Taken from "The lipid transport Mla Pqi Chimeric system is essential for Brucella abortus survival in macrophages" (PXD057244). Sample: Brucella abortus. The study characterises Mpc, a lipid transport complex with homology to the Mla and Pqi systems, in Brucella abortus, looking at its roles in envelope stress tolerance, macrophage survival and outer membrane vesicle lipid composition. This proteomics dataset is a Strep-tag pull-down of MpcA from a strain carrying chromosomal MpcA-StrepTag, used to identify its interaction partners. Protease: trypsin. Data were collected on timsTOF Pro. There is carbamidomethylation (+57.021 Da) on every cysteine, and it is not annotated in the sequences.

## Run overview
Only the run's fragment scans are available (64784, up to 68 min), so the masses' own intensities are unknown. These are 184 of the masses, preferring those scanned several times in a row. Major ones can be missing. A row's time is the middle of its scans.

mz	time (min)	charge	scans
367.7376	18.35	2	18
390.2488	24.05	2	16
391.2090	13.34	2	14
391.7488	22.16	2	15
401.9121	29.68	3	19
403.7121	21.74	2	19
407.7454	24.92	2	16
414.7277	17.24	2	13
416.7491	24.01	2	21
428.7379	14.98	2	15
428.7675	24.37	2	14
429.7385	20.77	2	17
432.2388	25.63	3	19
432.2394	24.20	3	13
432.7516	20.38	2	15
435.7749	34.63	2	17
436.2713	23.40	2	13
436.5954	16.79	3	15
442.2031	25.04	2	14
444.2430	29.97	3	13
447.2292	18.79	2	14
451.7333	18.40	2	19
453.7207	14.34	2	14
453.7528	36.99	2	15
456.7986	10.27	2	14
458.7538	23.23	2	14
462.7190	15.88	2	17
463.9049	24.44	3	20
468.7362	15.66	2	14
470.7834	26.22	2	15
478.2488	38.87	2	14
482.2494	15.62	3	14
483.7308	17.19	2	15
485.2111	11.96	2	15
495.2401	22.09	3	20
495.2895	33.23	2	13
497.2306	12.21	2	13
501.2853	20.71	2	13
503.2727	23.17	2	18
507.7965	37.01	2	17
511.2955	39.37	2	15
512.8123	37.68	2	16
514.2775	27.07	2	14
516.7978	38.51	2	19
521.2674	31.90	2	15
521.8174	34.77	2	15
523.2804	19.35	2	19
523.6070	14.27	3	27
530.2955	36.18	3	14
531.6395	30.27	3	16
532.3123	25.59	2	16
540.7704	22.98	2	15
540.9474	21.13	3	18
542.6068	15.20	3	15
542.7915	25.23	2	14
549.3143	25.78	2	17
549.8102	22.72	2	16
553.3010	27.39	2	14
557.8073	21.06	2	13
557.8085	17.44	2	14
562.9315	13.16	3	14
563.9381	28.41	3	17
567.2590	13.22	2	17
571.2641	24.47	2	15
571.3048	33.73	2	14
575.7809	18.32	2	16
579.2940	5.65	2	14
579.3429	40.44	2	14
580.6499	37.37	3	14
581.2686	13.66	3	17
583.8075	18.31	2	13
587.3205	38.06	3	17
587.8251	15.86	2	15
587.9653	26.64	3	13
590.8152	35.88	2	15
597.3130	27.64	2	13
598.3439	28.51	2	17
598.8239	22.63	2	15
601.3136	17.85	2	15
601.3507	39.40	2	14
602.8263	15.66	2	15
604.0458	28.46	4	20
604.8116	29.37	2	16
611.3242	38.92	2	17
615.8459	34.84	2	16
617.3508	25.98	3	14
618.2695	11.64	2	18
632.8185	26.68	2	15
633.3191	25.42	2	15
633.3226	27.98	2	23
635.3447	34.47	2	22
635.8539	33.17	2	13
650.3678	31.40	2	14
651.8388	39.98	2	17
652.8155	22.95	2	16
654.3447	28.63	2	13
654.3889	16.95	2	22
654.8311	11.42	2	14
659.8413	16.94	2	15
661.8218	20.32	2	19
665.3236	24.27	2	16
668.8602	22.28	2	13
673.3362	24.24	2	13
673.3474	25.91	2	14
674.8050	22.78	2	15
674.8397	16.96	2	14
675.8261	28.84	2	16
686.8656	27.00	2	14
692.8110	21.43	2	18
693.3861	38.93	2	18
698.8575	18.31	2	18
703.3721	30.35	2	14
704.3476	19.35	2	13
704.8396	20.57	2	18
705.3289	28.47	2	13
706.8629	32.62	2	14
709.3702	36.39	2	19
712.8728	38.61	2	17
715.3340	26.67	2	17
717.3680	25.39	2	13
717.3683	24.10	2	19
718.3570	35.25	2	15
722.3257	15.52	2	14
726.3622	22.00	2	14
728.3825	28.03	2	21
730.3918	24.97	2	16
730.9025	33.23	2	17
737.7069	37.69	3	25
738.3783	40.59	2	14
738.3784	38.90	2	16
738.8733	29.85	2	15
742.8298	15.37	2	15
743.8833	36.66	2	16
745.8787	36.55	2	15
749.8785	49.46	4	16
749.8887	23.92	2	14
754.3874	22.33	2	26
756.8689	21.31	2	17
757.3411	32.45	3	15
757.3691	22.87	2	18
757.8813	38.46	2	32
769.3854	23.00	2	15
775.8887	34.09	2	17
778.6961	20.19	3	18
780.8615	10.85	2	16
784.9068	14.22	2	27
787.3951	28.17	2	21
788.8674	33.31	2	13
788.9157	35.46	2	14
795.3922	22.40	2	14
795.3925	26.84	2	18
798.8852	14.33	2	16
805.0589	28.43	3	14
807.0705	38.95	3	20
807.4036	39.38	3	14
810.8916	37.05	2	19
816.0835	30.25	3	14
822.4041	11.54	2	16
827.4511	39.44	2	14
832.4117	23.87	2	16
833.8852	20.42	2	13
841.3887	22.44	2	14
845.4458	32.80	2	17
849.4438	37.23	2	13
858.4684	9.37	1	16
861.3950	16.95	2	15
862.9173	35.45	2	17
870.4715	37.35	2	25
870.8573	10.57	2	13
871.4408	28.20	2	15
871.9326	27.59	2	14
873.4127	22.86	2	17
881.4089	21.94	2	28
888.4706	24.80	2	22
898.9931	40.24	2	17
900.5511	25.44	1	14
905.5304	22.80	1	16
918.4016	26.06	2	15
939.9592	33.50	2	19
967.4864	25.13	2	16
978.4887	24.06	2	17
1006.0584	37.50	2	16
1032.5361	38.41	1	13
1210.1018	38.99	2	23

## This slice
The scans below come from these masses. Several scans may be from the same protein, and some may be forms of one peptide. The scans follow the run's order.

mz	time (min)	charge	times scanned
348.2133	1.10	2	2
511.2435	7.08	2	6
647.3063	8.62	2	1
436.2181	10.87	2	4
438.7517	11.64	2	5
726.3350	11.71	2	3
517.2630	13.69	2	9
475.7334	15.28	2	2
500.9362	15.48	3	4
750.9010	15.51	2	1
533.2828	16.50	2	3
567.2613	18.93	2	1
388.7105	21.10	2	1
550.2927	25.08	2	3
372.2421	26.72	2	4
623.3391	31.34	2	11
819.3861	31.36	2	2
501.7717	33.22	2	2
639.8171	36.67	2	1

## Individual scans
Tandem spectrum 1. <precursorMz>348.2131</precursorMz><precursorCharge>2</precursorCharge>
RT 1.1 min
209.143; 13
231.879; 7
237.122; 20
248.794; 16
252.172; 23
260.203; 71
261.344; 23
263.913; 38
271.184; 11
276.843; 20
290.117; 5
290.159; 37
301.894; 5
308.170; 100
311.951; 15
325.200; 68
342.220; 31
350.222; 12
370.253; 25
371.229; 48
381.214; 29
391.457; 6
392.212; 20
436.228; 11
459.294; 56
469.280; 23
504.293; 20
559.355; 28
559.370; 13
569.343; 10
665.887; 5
Likeliest peptide: not identified

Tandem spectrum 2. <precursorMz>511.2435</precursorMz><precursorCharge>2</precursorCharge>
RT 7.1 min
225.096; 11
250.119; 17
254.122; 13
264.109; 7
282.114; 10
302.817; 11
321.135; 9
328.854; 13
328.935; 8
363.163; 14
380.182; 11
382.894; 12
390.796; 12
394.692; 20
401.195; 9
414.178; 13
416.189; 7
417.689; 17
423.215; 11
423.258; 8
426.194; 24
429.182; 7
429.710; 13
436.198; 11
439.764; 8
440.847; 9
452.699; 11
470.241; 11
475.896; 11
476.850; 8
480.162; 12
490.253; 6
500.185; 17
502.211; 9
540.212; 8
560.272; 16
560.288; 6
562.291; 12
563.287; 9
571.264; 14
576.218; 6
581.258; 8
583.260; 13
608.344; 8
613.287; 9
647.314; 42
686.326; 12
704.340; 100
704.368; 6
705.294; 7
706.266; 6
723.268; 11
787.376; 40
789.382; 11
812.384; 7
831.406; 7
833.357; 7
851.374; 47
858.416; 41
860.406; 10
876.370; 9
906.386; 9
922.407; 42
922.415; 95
Likeliest peptide: VAM[+15.9949]GSHFEK (near certain)
Protein: Arginine--tRNA ligase (argS, Q57DN0)
Annotated peaks: 560.288 -> y4, 647.314 -> y5, 704.340 -> y6, 851.374 -> y7, 426.194 -> y7++, 922.407 -> y8, 686.326 -> y6-H2O, 787.376 -> y7-CH4SO, 833.357 -> y7-H2O, 858.416 -> y8-CH4SO, 452.699 -> y8-H2O++, 581.258 -> b6-H2O, 429.182 -> b8-H2O++, 414.178 -> internal HFE

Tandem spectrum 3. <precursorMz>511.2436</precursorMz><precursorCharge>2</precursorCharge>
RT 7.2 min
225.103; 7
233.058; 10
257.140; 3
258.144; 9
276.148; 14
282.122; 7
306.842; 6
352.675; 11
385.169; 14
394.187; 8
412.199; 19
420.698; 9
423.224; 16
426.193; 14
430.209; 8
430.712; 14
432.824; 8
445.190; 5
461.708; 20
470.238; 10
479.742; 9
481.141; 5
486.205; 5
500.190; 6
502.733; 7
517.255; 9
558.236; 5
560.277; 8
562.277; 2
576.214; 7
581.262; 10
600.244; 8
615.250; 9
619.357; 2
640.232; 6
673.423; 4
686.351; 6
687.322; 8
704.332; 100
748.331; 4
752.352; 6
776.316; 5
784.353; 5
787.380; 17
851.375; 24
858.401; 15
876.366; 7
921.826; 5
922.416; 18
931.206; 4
Same precursor as scan 2 and at about the same time. Recurring here: scan 2's y4, y6, y7, y7++ and y8.
Likeliest peptide: VAM[+15.9949]GSHFEK (near certain)
Protein: Arginine--tRNA ligase (argS, Q57DN0)
Annotated peaks: 423.224 -> y3, 560.277 -> y4, 704.332 -> y6, 352.675 -> y6++, 851.375 -> y7, 426.193 -> y7++, 922.416 -> y8, 461.708 -> y8++, 258.144 -> y2-H2O, 687.322 -> y6-NH3, 787.380 -> y7-CH4SO, 581.262 -> b6-H2O, 502.733 -> precursor-NH3++, 282.122 -> internal GSH

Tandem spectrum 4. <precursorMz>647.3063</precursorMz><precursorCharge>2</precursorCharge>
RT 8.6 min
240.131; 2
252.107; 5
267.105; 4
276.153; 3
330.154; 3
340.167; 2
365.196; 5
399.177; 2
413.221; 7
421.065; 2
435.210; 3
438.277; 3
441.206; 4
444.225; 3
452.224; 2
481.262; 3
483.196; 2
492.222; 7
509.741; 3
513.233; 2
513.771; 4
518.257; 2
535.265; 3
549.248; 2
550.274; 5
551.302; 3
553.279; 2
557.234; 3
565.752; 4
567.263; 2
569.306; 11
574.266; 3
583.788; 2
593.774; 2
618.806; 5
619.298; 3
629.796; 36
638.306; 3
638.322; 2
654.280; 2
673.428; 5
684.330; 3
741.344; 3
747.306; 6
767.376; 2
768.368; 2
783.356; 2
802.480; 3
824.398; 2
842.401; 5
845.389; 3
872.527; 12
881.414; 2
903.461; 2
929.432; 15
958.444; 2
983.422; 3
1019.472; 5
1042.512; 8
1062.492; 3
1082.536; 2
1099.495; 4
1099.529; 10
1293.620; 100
Likeliest peptide: GHGLSTGDGVHEK (very likely)
Protein: Sugar ABC transporter, ATP-binding protein (BruAb1_0233, Q57FE4)
Annotated peaks: 276.153 -> y2, 413.221 -> y3, 569.306 -> y5, 684.330 -> y6, 741.344 -> y7, 842.401 -> y8, 929.432 -> y9, 1042.512 -> y10, 1099.529 -> y11, 550.274 -> y11++, 618.806 -> y12++, 252.107 -> b3, 365.196 -> b4, 452.224 -> b5, 553.279 -> b6, 881.414 -> b10, 441.206 -> b10++, 509.741 -> b11++, 574.266 -> b12++, 551.302 -> y5-H2O, 824.398 -> y8-H2O, 535.265 -> b6-H2O, 638.306 -> precursor-H2O++, 1293.620 -> precursor

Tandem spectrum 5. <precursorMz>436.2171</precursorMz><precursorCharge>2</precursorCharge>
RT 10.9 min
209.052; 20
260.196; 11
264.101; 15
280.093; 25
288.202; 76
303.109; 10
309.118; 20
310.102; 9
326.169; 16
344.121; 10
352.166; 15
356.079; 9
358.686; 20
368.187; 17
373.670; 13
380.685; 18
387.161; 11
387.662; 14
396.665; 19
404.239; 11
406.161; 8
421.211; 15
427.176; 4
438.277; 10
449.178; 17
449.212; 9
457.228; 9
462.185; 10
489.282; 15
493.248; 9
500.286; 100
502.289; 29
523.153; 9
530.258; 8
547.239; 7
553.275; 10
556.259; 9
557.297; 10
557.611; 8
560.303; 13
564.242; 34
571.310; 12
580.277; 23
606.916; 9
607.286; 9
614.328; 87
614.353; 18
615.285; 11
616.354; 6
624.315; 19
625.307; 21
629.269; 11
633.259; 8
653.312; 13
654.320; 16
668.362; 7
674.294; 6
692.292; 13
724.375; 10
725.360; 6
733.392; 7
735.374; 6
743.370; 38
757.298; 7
Likeliest peptide: GAENPDLR (near certain)
Protein: Arginine--tRNA ligase (argS, Q57DN0)
Annotated peaks: 288.202 -> y2, 500.286 -> y4, 614.328 -> y5, 743.370 -> y6, 725.360 -> y6-H2O, 326.169 -> internal PDL

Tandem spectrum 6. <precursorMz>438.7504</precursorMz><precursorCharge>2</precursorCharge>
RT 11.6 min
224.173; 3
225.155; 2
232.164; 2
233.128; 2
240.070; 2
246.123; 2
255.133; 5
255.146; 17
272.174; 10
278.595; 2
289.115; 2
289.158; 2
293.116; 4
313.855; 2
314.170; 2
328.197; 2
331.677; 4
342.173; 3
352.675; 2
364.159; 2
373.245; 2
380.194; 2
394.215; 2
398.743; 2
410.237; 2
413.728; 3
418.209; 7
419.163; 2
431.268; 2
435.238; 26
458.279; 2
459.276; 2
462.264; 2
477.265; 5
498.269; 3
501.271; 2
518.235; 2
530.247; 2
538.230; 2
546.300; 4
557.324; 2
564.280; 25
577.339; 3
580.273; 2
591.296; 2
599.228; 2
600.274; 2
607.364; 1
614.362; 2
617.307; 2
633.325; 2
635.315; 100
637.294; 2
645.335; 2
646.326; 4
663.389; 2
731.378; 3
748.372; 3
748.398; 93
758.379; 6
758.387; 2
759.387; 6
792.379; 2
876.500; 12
Likeliest peptide: KLAEYPR (near certain)
Protein: Arginine--tRNA ligase (argS, Q57DN0)
Annotated peaks: 272.174 -> y2, 435.238 -> y3, 564.280 -> y4, 635.315 -> y5, 748.398 -> y6, 255.146 -> y2-NH3, 418.209 -> y3-NH3, 617.307 -> y5-H2O, 731.378 -> y6-NH3, 224.173 -> b2-H2O, 225.155 -> b2-NH3, 876.500 -> precursor, 293.116 -> internal EY, 314.170 -> internal LAE

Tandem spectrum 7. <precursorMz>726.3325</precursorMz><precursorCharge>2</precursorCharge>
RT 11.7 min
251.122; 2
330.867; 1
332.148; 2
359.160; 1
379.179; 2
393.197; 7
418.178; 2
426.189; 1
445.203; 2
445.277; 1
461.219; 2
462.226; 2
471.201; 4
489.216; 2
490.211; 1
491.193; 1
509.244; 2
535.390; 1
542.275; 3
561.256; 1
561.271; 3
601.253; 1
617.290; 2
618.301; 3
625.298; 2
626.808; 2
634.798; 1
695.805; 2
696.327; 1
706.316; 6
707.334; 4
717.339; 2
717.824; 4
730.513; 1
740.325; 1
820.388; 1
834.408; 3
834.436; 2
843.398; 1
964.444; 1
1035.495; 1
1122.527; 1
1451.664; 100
Likeliest peptide: AMQSAEKPTDSMR (near certain)
Protein: Sugar transporter (BruAb2_0291, Q579F9)
Annotated peaks: 393.197 -> y3, 706.316 -> y6, 834.408 -> y7, 561.271 -> y10++, 625.298 -> y11++, 418.178 -> b4, 489.216 -> b5, 843.398 -> b8, 490.211 -> y4-H2O, 491.193 -> y4-NH3, 509.244 -> y9-NH3++, 471.201 -> b5-H2O, 461.219 -> a5, 717.339 -> precursor-H2O++, 717.824 -> precursor-NH3++, 1451.664 -> precursor

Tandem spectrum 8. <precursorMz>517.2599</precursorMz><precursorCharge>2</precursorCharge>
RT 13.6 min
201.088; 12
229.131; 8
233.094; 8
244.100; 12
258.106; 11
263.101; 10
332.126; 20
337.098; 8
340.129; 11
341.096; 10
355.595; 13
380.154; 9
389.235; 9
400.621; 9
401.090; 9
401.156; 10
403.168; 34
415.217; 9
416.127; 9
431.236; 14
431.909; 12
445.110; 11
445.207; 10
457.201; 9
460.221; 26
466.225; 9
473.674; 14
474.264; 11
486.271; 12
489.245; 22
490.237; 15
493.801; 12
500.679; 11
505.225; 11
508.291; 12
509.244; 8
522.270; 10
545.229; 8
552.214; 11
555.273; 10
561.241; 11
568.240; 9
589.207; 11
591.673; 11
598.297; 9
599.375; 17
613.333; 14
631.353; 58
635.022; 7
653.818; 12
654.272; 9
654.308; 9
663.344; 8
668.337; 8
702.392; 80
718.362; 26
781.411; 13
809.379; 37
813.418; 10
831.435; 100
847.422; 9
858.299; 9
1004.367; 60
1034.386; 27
Likeliest peptide: AMEAISQQR (near certain)
Protein: Dienelactone hydrolase domain protein (BruAb1_0061, Q57FV5)
Annotated peaks: 431.236 -> y3, 631.353 -> y5, 702.392 -> y6, 831.435 -> y7, 332.126 -> b3, 403.168 -> b4, 813.418 -> y7-H2O

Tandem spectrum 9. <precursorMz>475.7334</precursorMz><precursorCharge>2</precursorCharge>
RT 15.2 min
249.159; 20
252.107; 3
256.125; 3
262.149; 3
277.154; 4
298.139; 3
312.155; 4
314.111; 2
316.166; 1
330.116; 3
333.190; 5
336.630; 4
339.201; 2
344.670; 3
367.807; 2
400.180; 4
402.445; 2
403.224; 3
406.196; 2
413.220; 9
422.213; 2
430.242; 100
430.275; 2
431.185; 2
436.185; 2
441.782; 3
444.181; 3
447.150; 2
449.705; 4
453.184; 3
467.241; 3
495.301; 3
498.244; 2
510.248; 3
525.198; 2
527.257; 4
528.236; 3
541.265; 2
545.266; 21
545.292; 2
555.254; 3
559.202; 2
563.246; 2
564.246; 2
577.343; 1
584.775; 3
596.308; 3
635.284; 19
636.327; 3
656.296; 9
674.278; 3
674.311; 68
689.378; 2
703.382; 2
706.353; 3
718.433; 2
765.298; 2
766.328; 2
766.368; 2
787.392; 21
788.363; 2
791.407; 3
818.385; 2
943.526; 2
Likeliest peptide: YLEDPASR (near certain)
Protein: Dienelactone hydrolase domain protein (BruAb1_0061, Q57FV5)
Annotated peaks: 262.149 -> y2, 333.190 -> y3, 430.242 -> y4, 545.266 -> y5, 674.311 -> y6, 787.392 -> y7, 277.154 -> b2, 406.196 -> b3, 316.166 -> y3-NH3, 413.220 -> y4-NH3, 527.257 -> y5-H2O, 528.236 -> y5-NH3, 656.296 -> y6-H2O, 249.159 -> a2

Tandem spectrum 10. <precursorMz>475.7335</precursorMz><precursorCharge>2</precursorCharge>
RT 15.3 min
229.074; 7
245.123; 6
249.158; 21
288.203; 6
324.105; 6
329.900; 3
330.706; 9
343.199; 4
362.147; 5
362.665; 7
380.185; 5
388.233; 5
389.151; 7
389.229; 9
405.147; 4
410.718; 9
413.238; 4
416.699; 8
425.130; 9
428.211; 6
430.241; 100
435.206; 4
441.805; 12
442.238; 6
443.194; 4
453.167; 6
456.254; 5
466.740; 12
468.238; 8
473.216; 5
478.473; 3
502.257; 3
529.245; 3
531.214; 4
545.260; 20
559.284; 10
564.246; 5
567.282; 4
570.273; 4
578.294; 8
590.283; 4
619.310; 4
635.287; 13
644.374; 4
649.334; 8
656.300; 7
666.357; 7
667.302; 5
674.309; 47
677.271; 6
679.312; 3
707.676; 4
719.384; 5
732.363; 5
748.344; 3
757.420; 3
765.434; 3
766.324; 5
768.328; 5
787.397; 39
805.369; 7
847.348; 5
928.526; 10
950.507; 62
The same precursor as scan 9 and at about the same time. Recurring here: scan 9's y4, y5, y6 and y7.
Likeliest peptide: YLEDPASR (near certain)
Protein: Dienelactone hydrolase domain protein (BruAb1_0061, Q57FV5)
Annotated peaks: 430.241 -> y4, 545.260 -> y5, 674.309 -> y6, 787.397 -> y7, 245.123 -> y2-NH3, 656.300 -> y6-H2O, 249.158 -> a2

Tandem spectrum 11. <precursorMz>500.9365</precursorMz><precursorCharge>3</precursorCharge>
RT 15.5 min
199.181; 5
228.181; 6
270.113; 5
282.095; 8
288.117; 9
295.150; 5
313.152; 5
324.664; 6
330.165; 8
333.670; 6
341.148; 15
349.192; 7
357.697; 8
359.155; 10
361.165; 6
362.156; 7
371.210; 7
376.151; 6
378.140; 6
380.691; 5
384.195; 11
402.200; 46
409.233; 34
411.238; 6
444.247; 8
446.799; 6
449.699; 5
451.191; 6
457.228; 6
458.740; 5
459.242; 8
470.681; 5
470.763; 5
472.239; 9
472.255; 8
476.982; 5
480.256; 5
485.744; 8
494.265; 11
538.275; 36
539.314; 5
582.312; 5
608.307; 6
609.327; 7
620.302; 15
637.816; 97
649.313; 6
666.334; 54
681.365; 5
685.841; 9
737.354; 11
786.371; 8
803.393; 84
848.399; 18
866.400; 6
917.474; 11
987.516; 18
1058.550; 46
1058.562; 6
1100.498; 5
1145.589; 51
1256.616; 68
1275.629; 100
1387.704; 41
Likeliest peptide: LIESAAIHQEPHR (near certain)
Protein: Arginine--tRNA ligase (argS, Q57DN0)
Annotated peaks: 409.233 -> y3, 538.275 -> y4, 666.334 -> y5, 333.670 -> y5++, 803.393 -> y6, 402.200 -> y6++, 458.740 -> y7++, 987.516 -> y8, 494.265 -> y8++, 1058.550 -> y9, 1145.589 -> y10, 637.816 -> y11++, 1387.704 -> y12, 295.150 -> y2-NH3, 649.313 -> y5-NH3, 324.664 -> y5-H2O++, 786.371 -> y6-NH3, 485.744 -> y8-NH3++, 1256.616 -> y11-H2O, 685.841 -> y12-NH3++, 199.181 -> a2, 288.117 -> internal ESA, 330.165 -> internal IES, 359.155 -> internal ESAA

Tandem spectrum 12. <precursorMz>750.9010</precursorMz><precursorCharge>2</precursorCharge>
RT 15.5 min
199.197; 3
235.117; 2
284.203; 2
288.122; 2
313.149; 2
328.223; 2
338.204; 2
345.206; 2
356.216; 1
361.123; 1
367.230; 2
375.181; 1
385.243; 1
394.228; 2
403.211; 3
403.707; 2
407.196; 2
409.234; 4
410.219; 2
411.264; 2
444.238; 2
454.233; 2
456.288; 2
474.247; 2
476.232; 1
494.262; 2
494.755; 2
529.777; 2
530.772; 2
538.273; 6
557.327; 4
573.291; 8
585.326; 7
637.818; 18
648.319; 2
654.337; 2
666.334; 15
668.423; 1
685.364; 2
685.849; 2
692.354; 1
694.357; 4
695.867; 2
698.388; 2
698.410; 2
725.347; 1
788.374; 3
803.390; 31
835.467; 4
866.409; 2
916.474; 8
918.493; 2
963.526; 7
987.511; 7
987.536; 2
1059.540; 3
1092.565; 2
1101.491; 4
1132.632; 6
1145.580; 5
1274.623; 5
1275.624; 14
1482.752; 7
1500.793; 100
Same neutral mass as scan 11, at another charge and at about the same time. Shared peaks include scan 11's y3, y4, y5, y6, y8, y8++, y10 and y11++.
Likeliest peptide: LIESAAIHQEPHR (near certain)
Protein: Arginine--tRNA ligase (argS, Q57DN0)
Annotated peaks: 409.234 -> y3, 538.273 -> y4, 666.334 -> y5, 803.390 -> y6, 916.474 -> y7, 987.511 -> y8, 494.262 -> y8++, 529.777 -> y9++, 1145.580 -> y10, 573.291 -> y10++, 1274.623 -> y11, 637.818 -> y11++, 694.357 -> y12++, 356.216 -> b3, 585.326 -> b6, 698.410 -> b7, 835.467 -> b8, 963.526 -> b9, 1092.565 -> b10, 648.319 -> y5-H2O, 685.849 -> y12-NH3++, 338.204 -> b3-H2O, 328.223 -> a3, 557.327 -> a6, 1500.793 -> precursor, 235.117 -> internal PH

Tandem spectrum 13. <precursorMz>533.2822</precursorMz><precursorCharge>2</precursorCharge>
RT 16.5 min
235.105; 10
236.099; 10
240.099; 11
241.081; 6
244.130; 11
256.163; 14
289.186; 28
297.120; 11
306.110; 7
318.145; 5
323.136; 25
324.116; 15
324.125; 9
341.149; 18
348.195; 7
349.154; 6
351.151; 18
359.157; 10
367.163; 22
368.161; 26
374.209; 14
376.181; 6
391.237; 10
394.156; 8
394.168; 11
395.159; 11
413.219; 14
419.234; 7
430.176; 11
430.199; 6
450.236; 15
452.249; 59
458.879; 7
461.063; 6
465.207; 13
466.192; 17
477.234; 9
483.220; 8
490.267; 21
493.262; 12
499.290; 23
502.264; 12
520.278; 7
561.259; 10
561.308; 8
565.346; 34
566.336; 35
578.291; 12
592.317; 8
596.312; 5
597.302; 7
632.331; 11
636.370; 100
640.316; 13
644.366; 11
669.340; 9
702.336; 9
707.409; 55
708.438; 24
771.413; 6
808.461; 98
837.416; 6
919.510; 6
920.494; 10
Likeliest peptide: EQTAAIYAAK (near certain)
Protein: Dienelactone hydrolase domain protein (BruAb1_0061, Q57FV5)
Annotated peaks: 289.186 -> y3, 452.249 -> y4, 636.370 -> y6, 707.409 -> y7, 808.461 -> y8, 359.157 -> b3, 430.199 -> b4, 240.099 -> b2-H2O, 241.081 -> b2-NH3, 341.149 -> b3-H2O, 483.220 -> b5-H2O, 596.312 -> b6-H2O, 244.130 -> internal TAA, 256.163 -> internal AAI

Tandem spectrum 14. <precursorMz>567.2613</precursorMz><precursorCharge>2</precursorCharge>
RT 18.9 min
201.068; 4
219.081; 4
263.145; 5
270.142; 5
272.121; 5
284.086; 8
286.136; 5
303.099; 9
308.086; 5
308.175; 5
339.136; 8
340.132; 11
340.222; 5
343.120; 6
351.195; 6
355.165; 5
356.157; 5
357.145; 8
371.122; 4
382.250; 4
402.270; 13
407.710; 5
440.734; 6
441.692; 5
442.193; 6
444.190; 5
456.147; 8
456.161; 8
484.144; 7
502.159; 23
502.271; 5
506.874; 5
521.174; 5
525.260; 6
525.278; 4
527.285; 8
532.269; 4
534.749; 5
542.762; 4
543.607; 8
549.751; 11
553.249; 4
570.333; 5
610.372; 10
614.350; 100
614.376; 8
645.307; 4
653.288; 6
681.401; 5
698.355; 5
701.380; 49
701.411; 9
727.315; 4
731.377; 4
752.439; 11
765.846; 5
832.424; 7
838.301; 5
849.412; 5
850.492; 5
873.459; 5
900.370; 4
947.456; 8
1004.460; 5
Likeliest peptide: EGDMSPDAAIK (near certain)
Protein: Dienelactone hydrolase domain protein (BruAb1_0061, Q57FV5)
Annotated peaks: 402.270 -> y4, 614.350 -> y6, 701.380 -> y7, 351.195 -> y7++, 832.424 -> y8, 947.456 -> y9, 1004.460 -> y10, 407.710 -> y8-H2O++, 284.086 -> b3-H2O, 502.159 -> b5-H2O, 201.068 -> internal MS-H2O, 219.081 -> internal MS

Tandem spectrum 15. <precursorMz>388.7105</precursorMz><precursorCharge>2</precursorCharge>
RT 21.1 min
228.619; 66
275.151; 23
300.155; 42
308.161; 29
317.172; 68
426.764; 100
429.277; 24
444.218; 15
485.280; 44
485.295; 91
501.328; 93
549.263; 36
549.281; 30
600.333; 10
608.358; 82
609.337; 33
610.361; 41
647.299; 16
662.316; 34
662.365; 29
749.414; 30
Likeliest peptide: no peptide assigned

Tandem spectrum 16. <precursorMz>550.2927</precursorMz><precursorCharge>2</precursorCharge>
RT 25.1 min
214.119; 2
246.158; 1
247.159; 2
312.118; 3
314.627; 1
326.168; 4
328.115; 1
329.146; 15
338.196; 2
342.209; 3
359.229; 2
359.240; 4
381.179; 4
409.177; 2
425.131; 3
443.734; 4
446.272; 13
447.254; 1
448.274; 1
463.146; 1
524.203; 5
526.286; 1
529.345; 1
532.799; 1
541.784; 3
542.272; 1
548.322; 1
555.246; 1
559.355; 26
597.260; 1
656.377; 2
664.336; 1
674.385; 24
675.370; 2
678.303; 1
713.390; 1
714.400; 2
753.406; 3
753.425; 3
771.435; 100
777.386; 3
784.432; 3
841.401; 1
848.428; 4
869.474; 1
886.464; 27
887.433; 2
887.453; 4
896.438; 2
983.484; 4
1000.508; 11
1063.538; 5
Likeliest peptide: VNDPDLSLAR (near certain)
Protein: Arginine--tRNA ligase (argS, Q57DN0)
Annotated peaks: 246.158 -> y2, 359.240 -> y3, 446.272 -> y4, 559.355 -> y5, 674.385 -> y6, 771.435 -> y7, 886.464 -> y8, 443.734 -> y8++, 1000.508 -> y9, 214.119 -> b2, 329.146 -> b3, 656.377 -> y6-H2O, 753.425 -> y7-H2O, 983.484 -> y9-NH3, 312.118 -> b3-NH3, 409.177 -> b4-NH3, 524.203 -> b5-NH3, 328.115 -> internal DPD, 526.286 -> internal PDLSL

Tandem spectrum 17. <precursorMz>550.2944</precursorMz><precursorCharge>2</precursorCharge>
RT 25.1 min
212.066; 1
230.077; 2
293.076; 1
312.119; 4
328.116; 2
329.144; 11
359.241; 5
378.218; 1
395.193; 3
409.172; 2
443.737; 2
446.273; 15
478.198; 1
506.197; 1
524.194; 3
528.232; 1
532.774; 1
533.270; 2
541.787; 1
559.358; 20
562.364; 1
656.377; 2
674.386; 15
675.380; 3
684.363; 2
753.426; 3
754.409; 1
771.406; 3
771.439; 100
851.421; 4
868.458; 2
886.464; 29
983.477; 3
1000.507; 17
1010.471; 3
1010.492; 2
Same precursor as scan 16 and at about the same time. Recurring here: that scan's y3, y4, y5, y6, y7, y8, y8++ and y9.
Likeliest peptide: VNDPDLSLAR (near certain)
Protein: Arginine--tRNA ligase (argS, Q57DN0)
Annotated peaks: 359.241 -> y3, 446.273 -> y4, 559.358 -> y5, 674.386 -> y6, 771.439 -> y7, 886.464 -> y8, 443.737 -> y8++, 1000.507 -> y9, 329.144 -> b3, 656.377 -> y6-H2O, 753.426 -> y7-H2O, 754.409 -> y7-NH3, 868.458 -> y8-H2O, 983.477 -> y9-NH3, 312.119 -> b3-NH3, 409.172 -> b4-NH3, 230.077 -> internal ND, 328.116 -> internal DPD

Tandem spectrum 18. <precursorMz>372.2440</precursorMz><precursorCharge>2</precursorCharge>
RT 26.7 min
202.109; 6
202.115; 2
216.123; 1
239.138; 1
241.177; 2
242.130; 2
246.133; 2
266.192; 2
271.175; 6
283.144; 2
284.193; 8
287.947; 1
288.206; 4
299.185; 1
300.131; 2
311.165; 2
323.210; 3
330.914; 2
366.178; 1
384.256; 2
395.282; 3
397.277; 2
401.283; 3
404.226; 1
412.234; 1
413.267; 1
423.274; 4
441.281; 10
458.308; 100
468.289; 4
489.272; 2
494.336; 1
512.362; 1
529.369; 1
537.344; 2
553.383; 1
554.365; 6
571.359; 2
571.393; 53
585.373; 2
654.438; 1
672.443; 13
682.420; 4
Likeliest peptide: ATLLGIR (very likely)
Protein: Esterase/lipase/thioesterase, active site (BruAb2_0245, Q579K2)
Annotated peaks: 288.206 -> y2, 458.308 -> y4, 571.393 -> y5, 672.443 -> y6, 271.175 -> y2-NH3, 441.281 -> y4-NH3, 554.365 -> y5-NH3, 654.438 -> y6-H2O

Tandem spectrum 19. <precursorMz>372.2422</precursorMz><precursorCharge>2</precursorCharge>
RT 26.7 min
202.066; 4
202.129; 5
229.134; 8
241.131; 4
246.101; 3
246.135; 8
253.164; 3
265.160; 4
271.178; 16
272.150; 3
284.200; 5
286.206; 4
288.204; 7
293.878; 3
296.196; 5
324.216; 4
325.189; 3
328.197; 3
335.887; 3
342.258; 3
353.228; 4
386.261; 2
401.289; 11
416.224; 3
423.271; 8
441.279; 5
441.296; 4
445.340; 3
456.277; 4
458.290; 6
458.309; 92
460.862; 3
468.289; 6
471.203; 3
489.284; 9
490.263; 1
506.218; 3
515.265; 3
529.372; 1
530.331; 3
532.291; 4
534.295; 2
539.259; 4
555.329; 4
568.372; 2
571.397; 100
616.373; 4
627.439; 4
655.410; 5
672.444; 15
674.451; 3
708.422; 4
Same precursor as scan 18 and at about the same time. The peaks in common include that scan's y2, y4, y5 and y6.
Likeliest peptide: ATLLGIR (very likely)
Protein: Esterase/lipase/thioesterase, active site (BruAb2_0245, Q579K2)
Annotated peaks: 288.204 -> y2, 458.309 -> y4, 571.397 -> y5, 672.444 -> y6, 456.277 -> b5, 271.178 -> y2-NH3, 328.197 -> y3-NH3, 441.279 -> y4-NH3, 655.410 -> y6-NH3, 284.200 -> internal LLG

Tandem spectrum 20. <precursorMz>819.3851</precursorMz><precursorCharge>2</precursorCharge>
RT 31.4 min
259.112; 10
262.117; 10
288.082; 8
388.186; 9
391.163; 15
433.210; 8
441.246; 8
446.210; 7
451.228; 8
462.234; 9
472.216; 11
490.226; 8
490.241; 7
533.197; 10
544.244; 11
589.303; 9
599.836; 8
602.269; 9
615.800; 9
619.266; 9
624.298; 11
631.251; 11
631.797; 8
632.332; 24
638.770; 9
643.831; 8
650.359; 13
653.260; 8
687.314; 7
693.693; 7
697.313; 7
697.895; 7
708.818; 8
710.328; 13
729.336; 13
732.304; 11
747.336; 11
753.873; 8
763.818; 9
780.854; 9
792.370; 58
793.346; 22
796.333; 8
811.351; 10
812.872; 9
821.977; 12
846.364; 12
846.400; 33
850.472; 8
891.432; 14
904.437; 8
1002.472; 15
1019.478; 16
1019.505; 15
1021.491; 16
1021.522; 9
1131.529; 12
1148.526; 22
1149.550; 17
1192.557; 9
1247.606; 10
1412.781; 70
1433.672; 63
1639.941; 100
Likeliest peptide: GFGEVEQVCDTQLR (near certain)
Protein: UDP-N-acetylenolpyruvoylglucosamine reductase (murB, Q57C80)
Annotated peaks: 632.332 -> y5, 792.370 -> y6, 891.432 -> y7, 1019.505 -> y8, 1148.526 -> y9, 1247.606 -> y10, 624.298 -> y10++, 1433.672 -> y12, 262.117 -> b3, 391.163 -> b4, 490.226 -> b5, 619.266 -> b6, 747.336 -> b7, 846.400 -> b8, 1002.472 -> y8-NH3, 1131.529 -> y9-NH3, 615.800 -> y10-NH3++, 708.818 -> y12-NH3++, 472.216 -> b5-H2O, 462.234 -> a5, 433.210 -> internal FGEV

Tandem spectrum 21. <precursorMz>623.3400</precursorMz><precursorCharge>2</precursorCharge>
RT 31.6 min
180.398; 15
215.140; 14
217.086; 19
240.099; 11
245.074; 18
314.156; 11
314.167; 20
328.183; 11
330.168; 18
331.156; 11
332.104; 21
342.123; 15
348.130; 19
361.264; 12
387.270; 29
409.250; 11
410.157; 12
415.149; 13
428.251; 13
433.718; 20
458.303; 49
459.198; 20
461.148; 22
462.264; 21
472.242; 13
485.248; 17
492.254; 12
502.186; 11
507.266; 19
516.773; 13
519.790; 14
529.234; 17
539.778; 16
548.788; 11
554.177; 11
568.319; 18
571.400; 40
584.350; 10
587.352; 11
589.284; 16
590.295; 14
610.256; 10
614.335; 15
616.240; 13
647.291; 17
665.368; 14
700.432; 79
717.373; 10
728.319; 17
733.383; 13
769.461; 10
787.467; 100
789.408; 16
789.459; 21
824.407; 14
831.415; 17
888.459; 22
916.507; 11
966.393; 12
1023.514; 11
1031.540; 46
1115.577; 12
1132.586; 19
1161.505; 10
Likeliest peptide: LTDESEIALVR (near certain)
Protein: Arginine--tRNA ligase (argS, Q57DN0)
Annotated peaks: 387.270 -> y3, 458.303 -> y4, 571.400 -> y5, 700.432 -> y6, 787.467 -> y7, 916.507 -> y8, 1031.540 -> y9, 1132.586 -> y10, 215.140 -> b2, 330.168 -> b3, 769.461 -> y7-H2O, 507.266 -> y9-H2O++, 1115.577 -> y10-NH3, 614.335 -> precursor-H2O++

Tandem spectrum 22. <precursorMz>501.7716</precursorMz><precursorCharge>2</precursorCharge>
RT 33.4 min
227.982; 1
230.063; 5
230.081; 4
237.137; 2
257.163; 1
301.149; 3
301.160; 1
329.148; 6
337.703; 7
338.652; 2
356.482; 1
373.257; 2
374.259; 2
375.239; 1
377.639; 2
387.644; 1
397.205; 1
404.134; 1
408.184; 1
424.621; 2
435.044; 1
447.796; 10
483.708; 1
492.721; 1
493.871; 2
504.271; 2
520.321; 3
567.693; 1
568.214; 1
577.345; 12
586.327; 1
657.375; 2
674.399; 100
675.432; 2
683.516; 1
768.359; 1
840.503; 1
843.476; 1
Likeliest peptide: DGGVPGFVVR (near certain)
Protein: UDP-N-acetylenolpyruvoylglucosamine reductase (murB, Q57C80)
Annotated peaks: 373.257 -> y3, 520.321 -> y4, 577.345 -> y5, 674.399 -> y6, 337.703 -> y6++, 230.081 -> b3, 329.148 -> b4, 257.163 -> y2-NH3, 657.375 -> y6-NH3, 408.184 -> b5-H2O, 301.149 -> a4

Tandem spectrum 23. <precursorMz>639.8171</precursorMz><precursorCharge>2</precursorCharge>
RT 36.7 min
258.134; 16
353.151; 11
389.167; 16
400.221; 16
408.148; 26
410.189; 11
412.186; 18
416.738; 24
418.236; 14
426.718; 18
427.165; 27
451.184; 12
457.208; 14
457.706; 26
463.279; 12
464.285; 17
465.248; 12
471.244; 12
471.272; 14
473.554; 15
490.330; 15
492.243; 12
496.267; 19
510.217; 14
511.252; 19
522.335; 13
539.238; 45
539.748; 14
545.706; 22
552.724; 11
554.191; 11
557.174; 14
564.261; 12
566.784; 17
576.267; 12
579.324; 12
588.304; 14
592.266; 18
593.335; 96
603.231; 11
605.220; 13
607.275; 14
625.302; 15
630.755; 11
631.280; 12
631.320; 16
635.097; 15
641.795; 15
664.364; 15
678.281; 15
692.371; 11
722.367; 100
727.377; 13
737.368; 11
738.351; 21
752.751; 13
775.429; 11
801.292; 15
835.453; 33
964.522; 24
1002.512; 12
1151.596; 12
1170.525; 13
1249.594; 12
Likeliest peptide: EGEQIEEFLGK (very likely)
Protein: UDP-N-acetylenolpyruvoylglucosamine reductase (murB, Q57C80)
Annotated peaks: 464.285 -> y4, 593.335 -> y5, 722.367 -> y6, 835.453 -> y7, 418.236 -> y7++, 566.784 -> y10-NH3++, 539.238 -> b5-H2O

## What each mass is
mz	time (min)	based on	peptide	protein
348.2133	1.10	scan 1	no label	-
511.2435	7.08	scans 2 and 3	VAM[+15.9949]GSHFEK	argS
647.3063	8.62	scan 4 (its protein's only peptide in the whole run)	GHGLSTGDGVHEK	Sugar ABC transporter, ATP-binding protein (Q57FE4) (rests on one peptide)
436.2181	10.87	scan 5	GAENPDLR	argS
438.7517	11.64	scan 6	KLAEYPR	argS
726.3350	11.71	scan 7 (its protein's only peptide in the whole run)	AMQSAEKPTDSMR	Sugar transporter (Q579F9) (rests on one peptide)
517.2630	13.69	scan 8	AMEAISQQR	Dienelactone hydrolase domain protein (Q57FV5)
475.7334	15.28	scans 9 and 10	YLEDPASR	Dienelactone hydrolase domain protein (Q57FV5)
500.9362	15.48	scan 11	LIESAAIHQEPHR	argS
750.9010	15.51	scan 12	LIESAAIHQEPHR	argS
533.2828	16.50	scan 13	EQTAAIYAAK	Dienelactone hydrolase domain protein (Q57FV5)
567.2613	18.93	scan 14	EGDMSPDAAIK	Dienelactone hydrolase domain protein (Q57FV5)
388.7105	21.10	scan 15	no label	-
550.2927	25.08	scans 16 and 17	VNDPDLSLAR	argS
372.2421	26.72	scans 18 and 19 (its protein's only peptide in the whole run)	ATLLGIR	Esterase/lipase/thioesterase, active site (Q579K2) (rests on one peptide)
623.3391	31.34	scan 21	LTDESEIALVR	argS
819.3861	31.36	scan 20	GFGEVEQVCDTQLR	murB
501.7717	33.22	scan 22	DGGVPGFVVR	murB
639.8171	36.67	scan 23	EGEQIEEFLGK	murB

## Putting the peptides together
- Scans 2, 3, 5, 6, 11, 12, 16, 17 and 21: 6 peptides of Arginine--tRNA ligase (argS, Q57DN0). These scans cover residues 480-519, 538-545 and 549-558 of its 585 residues.
- Scans 8, 9, 10, 13 and 14: 4 peptides of Dienelactone hydrolase domain protein (BruAb1_0061, Q57FV5). These scans cover residues 43-52, 77-84 and 145-164 of its 307 residues.
- Scans 20, 22 and 23: 3 peptides of UDP-N-acetylenolpyruvoylglucosamine reductase (murB, Q57C80). These scans cover residues 79-88, 93-106 and 310-320 of its 322 residues.